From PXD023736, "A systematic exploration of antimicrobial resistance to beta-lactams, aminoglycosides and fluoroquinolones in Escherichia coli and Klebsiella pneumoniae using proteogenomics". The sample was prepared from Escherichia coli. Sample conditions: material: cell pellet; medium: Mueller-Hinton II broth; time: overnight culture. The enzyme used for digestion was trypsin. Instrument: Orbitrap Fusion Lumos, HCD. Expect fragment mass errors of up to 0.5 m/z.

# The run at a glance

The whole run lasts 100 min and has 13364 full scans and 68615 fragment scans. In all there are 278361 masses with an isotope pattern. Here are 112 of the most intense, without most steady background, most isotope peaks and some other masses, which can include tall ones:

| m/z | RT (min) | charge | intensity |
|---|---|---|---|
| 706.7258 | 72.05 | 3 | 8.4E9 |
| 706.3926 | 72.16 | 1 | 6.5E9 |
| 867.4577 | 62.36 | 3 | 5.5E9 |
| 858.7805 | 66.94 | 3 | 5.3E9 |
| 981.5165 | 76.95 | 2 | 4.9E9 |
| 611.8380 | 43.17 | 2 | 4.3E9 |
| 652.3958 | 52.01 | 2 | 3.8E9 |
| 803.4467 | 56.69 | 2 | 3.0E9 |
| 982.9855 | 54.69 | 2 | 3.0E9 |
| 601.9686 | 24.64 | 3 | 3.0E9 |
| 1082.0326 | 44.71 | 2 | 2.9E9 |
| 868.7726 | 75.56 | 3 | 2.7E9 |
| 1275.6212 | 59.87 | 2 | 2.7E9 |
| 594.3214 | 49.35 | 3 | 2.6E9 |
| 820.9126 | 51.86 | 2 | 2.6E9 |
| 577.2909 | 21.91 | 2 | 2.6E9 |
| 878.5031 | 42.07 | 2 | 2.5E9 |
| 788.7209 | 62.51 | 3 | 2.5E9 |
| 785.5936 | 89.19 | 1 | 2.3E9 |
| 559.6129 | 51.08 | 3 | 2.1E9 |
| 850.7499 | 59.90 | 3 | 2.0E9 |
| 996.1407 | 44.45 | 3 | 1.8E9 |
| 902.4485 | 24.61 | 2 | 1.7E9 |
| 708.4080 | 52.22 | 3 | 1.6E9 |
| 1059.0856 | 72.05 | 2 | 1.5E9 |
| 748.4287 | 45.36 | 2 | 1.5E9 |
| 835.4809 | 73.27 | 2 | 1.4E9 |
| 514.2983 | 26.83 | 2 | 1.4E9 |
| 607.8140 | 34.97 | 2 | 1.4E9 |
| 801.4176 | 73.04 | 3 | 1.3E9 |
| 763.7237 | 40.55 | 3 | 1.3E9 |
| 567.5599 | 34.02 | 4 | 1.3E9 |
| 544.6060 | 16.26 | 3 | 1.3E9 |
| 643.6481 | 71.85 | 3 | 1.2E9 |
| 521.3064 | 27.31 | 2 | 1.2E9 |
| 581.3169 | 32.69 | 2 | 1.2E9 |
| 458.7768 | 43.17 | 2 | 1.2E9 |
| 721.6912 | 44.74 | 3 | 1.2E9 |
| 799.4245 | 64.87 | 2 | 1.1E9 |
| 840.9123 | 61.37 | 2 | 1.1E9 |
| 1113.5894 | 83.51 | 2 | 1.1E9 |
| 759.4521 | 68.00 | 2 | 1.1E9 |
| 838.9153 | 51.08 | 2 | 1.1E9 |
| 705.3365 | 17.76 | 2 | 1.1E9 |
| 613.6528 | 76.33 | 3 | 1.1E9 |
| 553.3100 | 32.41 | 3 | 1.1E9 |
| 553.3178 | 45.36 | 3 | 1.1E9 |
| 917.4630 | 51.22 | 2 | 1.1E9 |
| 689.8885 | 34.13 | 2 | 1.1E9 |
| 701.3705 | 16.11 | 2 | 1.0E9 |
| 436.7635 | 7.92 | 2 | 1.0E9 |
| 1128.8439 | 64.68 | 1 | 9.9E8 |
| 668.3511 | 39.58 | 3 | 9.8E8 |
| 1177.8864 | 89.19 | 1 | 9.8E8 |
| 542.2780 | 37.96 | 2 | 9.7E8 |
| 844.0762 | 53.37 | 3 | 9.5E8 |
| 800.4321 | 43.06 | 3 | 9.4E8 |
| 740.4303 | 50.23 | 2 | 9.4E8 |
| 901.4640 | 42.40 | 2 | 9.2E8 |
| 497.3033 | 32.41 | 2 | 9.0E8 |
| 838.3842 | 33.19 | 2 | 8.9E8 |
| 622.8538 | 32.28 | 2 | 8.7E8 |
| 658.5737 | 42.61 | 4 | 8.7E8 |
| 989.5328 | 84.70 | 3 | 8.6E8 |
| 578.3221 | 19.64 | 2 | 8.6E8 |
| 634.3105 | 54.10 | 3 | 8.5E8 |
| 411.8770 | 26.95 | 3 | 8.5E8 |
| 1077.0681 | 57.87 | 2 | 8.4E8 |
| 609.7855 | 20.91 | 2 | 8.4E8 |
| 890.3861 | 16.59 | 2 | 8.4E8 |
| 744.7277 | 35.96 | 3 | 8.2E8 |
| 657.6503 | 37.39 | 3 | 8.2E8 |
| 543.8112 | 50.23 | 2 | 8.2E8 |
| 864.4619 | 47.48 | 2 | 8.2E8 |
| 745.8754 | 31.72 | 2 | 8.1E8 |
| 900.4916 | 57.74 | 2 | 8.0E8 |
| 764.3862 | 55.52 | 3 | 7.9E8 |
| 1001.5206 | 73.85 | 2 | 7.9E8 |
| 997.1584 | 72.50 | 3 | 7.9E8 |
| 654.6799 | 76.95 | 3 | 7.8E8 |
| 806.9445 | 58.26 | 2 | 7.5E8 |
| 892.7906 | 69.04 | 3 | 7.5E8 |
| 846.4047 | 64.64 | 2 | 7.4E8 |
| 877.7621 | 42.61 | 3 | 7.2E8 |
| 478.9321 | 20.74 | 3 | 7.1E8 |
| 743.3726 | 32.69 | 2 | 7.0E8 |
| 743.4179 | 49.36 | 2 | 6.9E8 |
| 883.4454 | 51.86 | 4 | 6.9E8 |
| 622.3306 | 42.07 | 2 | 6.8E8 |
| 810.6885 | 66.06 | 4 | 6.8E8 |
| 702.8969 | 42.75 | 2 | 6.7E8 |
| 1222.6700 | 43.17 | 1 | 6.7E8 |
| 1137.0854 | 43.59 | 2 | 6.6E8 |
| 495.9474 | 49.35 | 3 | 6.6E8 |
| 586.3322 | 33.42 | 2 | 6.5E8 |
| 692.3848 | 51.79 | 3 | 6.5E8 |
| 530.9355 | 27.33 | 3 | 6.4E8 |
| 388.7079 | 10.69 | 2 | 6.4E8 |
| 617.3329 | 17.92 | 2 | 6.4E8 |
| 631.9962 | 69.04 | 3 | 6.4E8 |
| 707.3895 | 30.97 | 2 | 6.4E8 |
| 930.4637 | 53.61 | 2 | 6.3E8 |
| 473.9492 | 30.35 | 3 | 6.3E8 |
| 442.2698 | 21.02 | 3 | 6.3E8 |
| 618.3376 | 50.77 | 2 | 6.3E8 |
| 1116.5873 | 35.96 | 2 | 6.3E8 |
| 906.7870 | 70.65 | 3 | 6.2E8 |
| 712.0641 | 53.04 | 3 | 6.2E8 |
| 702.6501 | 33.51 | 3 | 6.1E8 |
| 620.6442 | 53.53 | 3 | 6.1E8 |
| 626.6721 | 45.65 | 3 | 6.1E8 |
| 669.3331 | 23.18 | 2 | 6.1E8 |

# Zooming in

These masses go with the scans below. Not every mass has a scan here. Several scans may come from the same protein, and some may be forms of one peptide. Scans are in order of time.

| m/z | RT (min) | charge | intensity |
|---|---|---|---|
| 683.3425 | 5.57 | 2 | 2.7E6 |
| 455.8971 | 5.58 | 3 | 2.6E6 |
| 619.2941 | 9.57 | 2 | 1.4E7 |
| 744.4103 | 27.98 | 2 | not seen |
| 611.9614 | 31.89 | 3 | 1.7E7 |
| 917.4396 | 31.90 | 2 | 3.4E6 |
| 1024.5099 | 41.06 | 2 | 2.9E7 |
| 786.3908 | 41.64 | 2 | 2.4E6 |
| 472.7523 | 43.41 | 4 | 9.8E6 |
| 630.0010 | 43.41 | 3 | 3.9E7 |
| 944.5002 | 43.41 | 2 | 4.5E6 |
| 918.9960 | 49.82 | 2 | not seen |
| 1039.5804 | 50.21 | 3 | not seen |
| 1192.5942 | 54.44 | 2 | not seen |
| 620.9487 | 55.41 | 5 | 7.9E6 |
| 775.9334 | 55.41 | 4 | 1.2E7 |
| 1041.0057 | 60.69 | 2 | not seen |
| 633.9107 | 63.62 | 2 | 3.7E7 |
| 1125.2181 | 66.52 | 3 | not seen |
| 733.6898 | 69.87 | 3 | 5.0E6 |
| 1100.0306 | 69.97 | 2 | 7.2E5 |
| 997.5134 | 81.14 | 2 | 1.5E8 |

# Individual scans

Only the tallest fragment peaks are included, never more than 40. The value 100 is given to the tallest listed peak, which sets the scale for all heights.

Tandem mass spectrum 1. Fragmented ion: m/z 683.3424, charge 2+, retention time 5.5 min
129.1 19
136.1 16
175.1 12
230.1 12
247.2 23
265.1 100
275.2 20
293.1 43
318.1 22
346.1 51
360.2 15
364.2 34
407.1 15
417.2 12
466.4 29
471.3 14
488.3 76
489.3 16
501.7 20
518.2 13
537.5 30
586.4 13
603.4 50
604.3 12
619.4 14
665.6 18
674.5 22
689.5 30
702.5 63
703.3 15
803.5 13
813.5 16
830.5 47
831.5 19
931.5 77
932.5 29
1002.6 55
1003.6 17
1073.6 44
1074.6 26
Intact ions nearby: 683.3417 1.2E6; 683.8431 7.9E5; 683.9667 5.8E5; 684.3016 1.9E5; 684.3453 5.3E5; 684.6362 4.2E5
Identified fragments: 488.3 = y4; 603.4 = y5; 702.5 = y6; 830.5 = y7; 931.5 = y8; 466.4 = y8++; 1002.6 = y9; 1073.6 = y10; 537.5 = y10++; 293.1 = b2; 364.2 = b3; 129.1 = y1-H2O; 471.3 = y4-NH3; 586.4 = y5-NH3; 813.5 = y7-NH3; 275.2 = b2-H2O; 346.1 = b3-H2O; 417.2 = b4-H2O; 518.2 = b5-H2O; 265.1 = a2; 674.5 = prec-H2O++; 136.1 = immonium Y; 489.3 = y4 iso1; 604.3 = y5 iso1; 703.3 = y6 iso1; 831.5 = y7 iso1; 932.5 = y8 iso1; 1003.6 = y9 iso1; 1074.6 = y10 iso1
Candidate peptides: {"EYAATQVDGQRK": 0.99}

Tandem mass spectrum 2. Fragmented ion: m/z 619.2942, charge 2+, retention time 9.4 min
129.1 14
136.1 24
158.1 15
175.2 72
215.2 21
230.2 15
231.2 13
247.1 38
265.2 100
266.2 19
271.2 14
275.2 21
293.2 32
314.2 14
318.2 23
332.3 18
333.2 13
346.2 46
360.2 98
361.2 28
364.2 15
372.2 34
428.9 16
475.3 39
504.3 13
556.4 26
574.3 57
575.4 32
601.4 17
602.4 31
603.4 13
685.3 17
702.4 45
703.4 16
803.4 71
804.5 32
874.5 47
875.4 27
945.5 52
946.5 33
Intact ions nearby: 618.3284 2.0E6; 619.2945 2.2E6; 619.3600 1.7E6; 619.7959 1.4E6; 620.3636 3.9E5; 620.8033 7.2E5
Compared with scan 1, this peptide measures about 128.10 Da lighter. Recurring here: scan 1's b2 and b3. Shifted by that mass: scan 1's y4 to 360.2 (y3 here), y5 to 475.3 (y4 here), y6 to 574.3 (y5 here), y7 to 702.4 (y6 here), y8 to 803.4 (y7 here).
Identified fragments: 175.2 = y1; 360.2 = y3; 475.3 = y4; 574.3 = y5; 702.4 = y6; 803.4 = y7; 874.5 = y8; 945.5 = y9; 293.2 = b2; 364.2 = b3; 158.1 = y1-NH3; 556.4 = y5-H2O; 685.3 = y6-NH3; 428.9 = y8-H2O++; 275.2 = b2-H2O; 346.2 = b3-H2O; 265.2 = a2; 136.1 = immonium Y; 361.2 = y3 iso1; 703.4 = y6 iso1; 804.5 = y7 iso1; 875.4 = y8 iso1; 946.5 = y9 iso1
Candidate peptides: {"EYAATQVDGQR": 0.99}

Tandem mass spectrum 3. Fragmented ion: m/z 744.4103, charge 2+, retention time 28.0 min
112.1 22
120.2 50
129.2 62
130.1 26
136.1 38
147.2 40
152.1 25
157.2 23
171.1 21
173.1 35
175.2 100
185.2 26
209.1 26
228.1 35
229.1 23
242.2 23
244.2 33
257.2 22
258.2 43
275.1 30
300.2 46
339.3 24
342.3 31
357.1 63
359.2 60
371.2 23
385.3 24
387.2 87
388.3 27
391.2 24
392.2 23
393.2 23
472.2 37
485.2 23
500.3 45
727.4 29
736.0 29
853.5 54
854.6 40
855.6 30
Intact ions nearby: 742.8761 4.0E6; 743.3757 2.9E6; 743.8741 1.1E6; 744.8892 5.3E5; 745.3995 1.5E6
Identified fragments: 175.2 = y1; 228.1 = b2; 157.2 = y1-H2O; 257.2 = a3; 485.2 = a5
Candidate peptides: {"LNGVELLDKETTR": 0.50, "other": 0.50}

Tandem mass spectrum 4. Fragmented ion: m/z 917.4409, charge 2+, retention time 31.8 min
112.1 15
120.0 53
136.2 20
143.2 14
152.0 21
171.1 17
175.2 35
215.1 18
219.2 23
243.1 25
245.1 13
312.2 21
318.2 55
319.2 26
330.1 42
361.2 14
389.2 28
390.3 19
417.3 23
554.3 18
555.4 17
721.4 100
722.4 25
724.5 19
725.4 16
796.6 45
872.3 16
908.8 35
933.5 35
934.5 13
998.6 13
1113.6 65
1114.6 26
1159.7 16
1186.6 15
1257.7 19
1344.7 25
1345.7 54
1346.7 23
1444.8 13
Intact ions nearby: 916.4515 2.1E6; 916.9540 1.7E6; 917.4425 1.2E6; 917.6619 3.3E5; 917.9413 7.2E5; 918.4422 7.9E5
Identified fragments: 175.2 = y1; 721.4 = y5; 933.5 = y7; 796.6 = y13++; 243.1 = b2; 330.1 = b3; 998.6 = b9; 1113.6 = b10; 245.1 = y2-NH3; 1186.6 = y9-NH3; 312.2 = b3-H2O; 215.1 = a2; 908.8 = prec-H2O++; 722.4 = y5 iso1; 934.5 = y7 iso1; 1114.6 = b10 iso1
Candidate peptides: {"IESMVANRPDWC[Carbamidomethyl]ISR": 0.90}

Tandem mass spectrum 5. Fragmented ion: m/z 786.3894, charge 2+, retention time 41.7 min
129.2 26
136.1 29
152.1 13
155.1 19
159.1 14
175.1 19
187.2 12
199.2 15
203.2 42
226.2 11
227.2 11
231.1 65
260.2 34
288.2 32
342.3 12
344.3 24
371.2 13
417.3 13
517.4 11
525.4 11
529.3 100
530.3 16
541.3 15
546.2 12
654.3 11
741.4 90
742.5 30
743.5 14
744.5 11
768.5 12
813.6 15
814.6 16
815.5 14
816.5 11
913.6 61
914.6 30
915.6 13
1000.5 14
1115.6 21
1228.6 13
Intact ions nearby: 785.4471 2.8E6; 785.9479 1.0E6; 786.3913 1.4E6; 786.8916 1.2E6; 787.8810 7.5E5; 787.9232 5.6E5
Identified fragments: 175.1 = y1; 529.3 = y5; 741.4 = y7; 371.2 = y7++; 913.6 = y9; 1000.5 = y10; 1115.6 = y11; 1228.6 = y12; 231.1 = b2; 344.3 = b3; 203.2 = a2; 530.3 = y5 iso1; 742.5 = y7 iso1; 914.6 = y9 iso1
Candidate peptides: {"VMILDSGDPN[Deamidated]GPLSR": 0.95}

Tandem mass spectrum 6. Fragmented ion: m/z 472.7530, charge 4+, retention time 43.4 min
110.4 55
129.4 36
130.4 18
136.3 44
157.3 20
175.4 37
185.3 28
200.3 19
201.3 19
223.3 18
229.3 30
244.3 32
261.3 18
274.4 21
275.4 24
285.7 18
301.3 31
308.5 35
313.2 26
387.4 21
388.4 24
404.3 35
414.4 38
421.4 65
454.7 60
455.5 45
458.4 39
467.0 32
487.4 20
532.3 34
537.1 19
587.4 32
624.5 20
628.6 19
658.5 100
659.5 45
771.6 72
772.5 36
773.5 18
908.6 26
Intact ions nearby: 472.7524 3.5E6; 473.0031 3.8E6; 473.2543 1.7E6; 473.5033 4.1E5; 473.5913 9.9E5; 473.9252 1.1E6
Identified fragments: 175.4 = y1; 274.4 = y2; 387.4 = y3; 458.4 = y4; 587.4 = y5; 658.5 = y6; 771.6 = y7; 908.6 = y8; 454.7 = y8++; 628.6 = y11++; 244.3 = b2; 404.3 = b3; 532.3 = b4; 129.4 = a1; 110.4 = immonium H; 136.3 = immonium Y; 659.5 = y6 iso1; 772.5 = y7 iso1
Candidate peptides: {"RSC[Carbamidomethyl]QTALYHIAEALVR": 0.99}

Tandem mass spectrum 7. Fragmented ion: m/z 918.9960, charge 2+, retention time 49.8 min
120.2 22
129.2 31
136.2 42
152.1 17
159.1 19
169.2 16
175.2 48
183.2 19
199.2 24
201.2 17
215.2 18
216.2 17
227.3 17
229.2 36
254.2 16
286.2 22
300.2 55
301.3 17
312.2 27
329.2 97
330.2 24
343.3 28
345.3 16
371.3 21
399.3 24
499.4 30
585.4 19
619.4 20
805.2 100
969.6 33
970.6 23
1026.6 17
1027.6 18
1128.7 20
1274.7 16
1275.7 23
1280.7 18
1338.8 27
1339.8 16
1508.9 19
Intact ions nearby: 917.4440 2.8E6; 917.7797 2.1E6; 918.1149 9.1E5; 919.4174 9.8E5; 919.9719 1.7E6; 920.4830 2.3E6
Identified fragments: 175.2 = y1; 329.2 = y3; 1128.7 = y10; 1338.8 = y12; 805.2 = y14++; 229.2 = b2; 343.3 = b3; 499.4 = b4; 1508.9 = b13; 254.2 = y2-H2O; 312.2 = y3-NH3; 201.2 = a2; 1339.8 = y12 iso1
Candidate peptides: {"LDNRPLAQLLQMDGPR": 0.90}

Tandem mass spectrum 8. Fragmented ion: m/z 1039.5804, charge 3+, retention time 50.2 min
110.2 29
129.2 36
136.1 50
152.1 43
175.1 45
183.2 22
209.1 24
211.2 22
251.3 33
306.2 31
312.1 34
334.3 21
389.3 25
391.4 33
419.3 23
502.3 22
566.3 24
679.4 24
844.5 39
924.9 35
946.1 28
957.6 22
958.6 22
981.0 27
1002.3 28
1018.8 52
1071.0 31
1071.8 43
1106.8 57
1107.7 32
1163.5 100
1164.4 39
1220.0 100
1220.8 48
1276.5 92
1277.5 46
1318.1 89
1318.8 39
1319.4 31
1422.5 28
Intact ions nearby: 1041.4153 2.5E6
Identified fragments: 175.1 = y1; 844.5 = y9; 957.6 = y10; 1106.8 = y21++; 1163.5 = y22++; 1220.0 = y23++; 1276.5 = y24++; 946.1 = y26+++; 1002.3 = y28+++; 211.2 = b2; 419.3 = b4; 566.3 = b5; 679.4 = b6; 1422.5 = b27++; 183.2 = a2; 1071.0 = y20++ or y11; 110.2 = immonium H; 136.1 = immonium Y
Candidate peptides: {"IPAHM[Oxidation]IIIASHRPDITTYLLGSNAAAVVR": 0.90}

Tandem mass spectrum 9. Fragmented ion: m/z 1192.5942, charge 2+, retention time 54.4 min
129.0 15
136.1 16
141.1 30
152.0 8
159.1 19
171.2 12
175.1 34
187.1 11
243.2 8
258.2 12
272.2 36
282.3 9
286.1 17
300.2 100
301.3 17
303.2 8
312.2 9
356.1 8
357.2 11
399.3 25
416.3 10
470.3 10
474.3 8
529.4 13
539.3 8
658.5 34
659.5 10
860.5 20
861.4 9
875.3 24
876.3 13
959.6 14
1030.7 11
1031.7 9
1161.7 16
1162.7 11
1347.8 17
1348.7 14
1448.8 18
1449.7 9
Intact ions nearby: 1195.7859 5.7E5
Identified fragments: 175.1 = y1; 303.2 = y2; 416.3 = y3; 529.4 = y4; 658.5 = y5; 860.5 = y7; 959.6 = y8; 1030.7 = y9; 1161.7 = y10; 1347.8 = y12; 1448.8 = y13; 300.2 = b2; 399.3 = b3; 470.3 = b4; 286.1 = y2-NH3; 282.3 = b2-H2O; 539.3 = b5-H2O; 272.2 = a2; 136.1 = immonium Y; 159.1 = immonium W; 659.5 = y5 iso1; 861.4 = y7 iso1; 1031.7 = y9 iso1; 1162.7 = y10 iso1; 1348.7 = y12 iso1; 1449.7 = y13 iso1
Candidate peptides: {"LWVASTDYTGEMAVSDEILKR": 0.99}

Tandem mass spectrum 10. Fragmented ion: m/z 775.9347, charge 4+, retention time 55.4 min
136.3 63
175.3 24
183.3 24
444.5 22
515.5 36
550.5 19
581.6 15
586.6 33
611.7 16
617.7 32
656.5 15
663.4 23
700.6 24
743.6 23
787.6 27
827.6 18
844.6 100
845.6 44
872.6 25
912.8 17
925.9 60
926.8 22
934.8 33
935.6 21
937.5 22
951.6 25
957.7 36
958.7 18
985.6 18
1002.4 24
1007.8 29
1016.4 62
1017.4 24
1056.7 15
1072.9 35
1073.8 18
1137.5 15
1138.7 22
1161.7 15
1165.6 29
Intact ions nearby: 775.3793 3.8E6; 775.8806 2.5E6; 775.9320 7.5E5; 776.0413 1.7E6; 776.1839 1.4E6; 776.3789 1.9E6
Relative to scan 8, the neutral mass is about 16.01 Da lighter. Shared peaks include scan 8's y1, y9 and y10. Shifted by that mass: that scan's b5 to 550.5, b6 to 663.4.
Identified fragments: 175.3 = y1; 444.5 = y4; 515.5 = y5; 586.6 = y6; 700.6 = y7; 787.6 = y8; 844.6 = y9; 957.7 = y10; 617.7 = y12++; 550.5 = b5; 663.4 = b6; 934.8 = b17++; 1016.4 = b18++; 1072.9 = b19++; 827.6 = y9-NH3; 925.9 = b17-H2O++; 183.3 = a2; 136.3 = immonium Y; 845.6 = y9 iso1; 958.7 = y10 iso1
Candidate peptides: {"IPAHMIIIASHRPDITTYLLGSNAAAVVR": 0.90}

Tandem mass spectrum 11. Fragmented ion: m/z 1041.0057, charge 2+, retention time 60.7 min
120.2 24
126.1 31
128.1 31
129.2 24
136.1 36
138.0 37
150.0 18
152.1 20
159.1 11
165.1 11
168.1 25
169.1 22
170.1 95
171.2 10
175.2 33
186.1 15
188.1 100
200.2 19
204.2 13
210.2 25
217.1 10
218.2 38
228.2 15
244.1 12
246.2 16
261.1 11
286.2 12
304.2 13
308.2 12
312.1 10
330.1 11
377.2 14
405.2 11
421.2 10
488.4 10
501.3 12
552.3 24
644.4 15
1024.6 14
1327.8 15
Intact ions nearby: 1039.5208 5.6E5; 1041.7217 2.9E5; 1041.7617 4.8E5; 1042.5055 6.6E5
Identified fragments: 175.2 = y1; 644.4 = y5; 308.2 = b2; 377.2 = b3-H2O; 136.1 = immonium Y
Candidate peptides: {"FC[Carbamidomethyl]SVEMGSFYLDIIKDR via the M+1 peak": 0.40, "other": 0.60}

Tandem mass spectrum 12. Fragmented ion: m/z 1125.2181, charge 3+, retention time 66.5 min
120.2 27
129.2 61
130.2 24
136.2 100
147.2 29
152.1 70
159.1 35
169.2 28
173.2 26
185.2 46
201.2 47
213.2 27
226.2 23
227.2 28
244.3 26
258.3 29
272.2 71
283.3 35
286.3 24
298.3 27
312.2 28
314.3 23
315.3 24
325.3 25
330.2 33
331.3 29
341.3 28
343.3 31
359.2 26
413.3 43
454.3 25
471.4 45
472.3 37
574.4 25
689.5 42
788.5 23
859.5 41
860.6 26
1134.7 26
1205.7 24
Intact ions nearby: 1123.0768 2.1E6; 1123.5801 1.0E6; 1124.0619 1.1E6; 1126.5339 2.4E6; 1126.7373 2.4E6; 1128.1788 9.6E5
Identified fragments: 147.2 = y1; 331.3 = y3; 574.4 = y5; 689.5 = y6; 788.5 = y7; 859.5 = y8; 1134.7 = y10; 1205.7 = y11; 159.1 = b2; 272.2 = b3; 343.3 = b4; 129.2 = y1-H2O; 314.3 = y3-NH3; 325.3 = b4-H2O; 454.3 = b5-H2O; 244.3 = a3; 315.3 = a4; 120.2 = immonium F; 136.2 = immonium Y; 860.6 = y8 iso1
Candidate peptides: {"SALAEAEVEYYDKTSPSIDVAFQAVDQDALK": 0.90}

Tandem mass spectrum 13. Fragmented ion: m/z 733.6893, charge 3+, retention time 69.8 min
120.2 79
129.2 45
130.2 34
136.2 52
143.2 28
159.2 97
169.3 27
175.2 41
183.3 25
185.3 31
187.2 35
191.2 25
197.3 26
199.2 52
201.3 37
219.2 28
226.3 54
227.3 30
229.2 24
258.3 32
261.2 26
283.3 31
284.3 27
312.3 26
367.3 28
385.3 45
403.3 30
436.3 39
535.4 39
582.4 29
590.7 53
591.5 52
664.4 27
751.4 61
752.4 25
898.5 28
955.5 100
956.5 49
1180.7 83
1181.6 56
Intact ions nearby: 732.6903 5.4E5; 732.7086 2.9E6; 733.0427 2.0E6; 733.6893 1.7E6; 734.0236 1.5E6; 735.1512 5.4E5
Identified fragments: 175.2 = y1; 436.3 = y4; 535.4 = y5; 664.4 = y6; 751.4 = y7; 898.5 = y8; 955.5 = y9; 1180.7 = y11; 590.7 = y11++; 403.3 = b3-H2O; 120.2 = immonium F; 159.2 = immonium W; 752.4 = y7 iso1; 956.5 = y9 iso1; 1181.6 = y11 iso1
Candidate peptides: {"FSWTPTWLPQGFSEVSSSR": 0.90}

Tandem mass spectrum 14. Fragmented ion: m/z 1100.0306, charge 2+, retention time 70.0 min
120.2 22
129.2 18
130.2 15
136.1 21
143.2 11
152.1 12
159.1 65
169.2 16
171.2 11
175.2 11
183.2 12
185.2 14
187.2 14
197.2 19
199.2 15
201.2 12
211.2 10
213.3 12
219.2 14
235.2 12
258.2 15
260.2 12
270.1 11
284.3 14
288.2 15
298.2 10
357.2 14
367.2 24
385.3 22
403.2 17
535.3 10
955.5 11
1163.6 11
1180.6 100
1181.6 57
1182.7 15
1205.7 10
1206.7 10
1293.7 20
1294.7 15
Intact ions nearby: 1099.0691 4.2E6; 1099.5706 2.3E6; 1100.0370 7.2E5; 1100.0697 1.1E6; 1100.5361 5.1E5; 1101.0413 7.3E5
The same neutral mass as scan 13, in a different charge state and at about the same time. Shared peaks include that scan's y1, y5, y9 and y11.
Identified fragments: 175.2 = y1; 535.3 = y5; 955.5 = y9; 1180.6 = y11; 1293.7 = y12; 235.2 = b2; 1163.6 = y11-NH3; 403.2 = b3-H2O; 159.1 = immonium W; 1181.6 = y11 iso1; 1294.7 = y12 iso1
Candidate peptides: {"FSWTPTWLPQGFSEVSSSR": 0.90}

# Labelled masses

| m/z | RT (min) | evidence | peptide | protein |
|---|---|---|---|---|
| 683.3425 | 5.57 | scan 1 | EYAATQVDGQRK | ileS |
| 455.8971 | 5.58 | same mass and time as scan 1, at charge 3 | EYAATQVDGQRK | ileS |
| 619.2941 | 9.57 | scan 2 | EYAATQVDGQR | ileS |
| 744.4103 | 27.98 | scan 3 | LNGVELLDKETTR (uncertain) | lptE, if the peptide is right |
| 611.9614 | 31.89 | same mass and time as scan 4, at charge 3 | IESMVANRPDWC[Carbamidomethyl]ISR | ileS |
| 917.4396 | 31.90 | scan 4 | IESMVANRPDWC[Carbamidomethyl]ISR | ileS |
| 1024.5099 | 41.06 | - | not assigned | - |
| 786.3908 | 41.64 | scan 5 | VMILDSGDPN[Deamidated]GPLSR | lptE |
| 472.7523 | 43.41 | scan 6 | RSC[Carbamidomethyl]QTALYHIAEALVR | ileS |
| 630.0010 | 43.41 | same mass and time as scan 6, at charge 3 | RSC[Carbamidomethyl]QTALYHIAEALVR | ileS |
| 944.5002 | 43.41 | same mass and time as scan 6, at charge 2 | RSC[Carbamidomethyl]QTALYHIAEALVR | ileS |
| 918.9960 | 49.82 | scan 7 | LDNRPLAQLLQMDGPR | rseB |
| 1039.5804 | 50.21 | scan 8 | IPAHM[Oxidation]IIIASHRPDITTYLLGSNAAAVVR | uspF |
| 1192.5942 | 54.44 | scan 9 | LWVASTDYTGEMAVSDEILKR | ileS |
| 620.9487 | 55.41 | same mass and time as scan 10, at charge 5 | IPAHMIIIASHRPDITTYLLGSNAAAVVR | uspF |
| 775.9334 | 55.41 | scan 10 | IPAHMIIIASHRPDITTYLLGSNAAAVVR | uspF |
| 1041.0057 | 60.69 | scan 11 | FC[Carbamidomethyl]SVEMGSFYLDIIKDR via the M+1 peak (only a guess) | ileS, if the peptide is right |
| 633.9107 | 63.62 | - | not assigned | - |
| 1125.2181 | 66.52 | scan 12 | SALAEAEVEYYDKTSPSIDVAFQAVDQDALK | ileS |
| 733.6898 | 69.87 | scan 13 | FSWTPTWLPQGFSEVSSSR | rseB |
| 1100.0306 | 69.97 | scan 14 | FSWTPTWLPQGFSEVSSSR | rseB |
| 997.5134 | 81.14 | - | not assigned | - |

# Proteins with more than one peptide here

- Scans 1, 2, 4, 6, 9 and 12: 6 peptides of Isoleucine--tRNA ligase (ileS, P00956). These scans cover residues 128-139, 193-223, 452-466, 627-647 and 746-761 of its 938 residues. Scan 11 may belong here too.
- Scans 7, 13 and 14: 2 peptides of Sigma-E factor regulatory protein RseB (rseB, P0AFY0). These scans cover residues 65-80 and 220-238 of its 318 residues.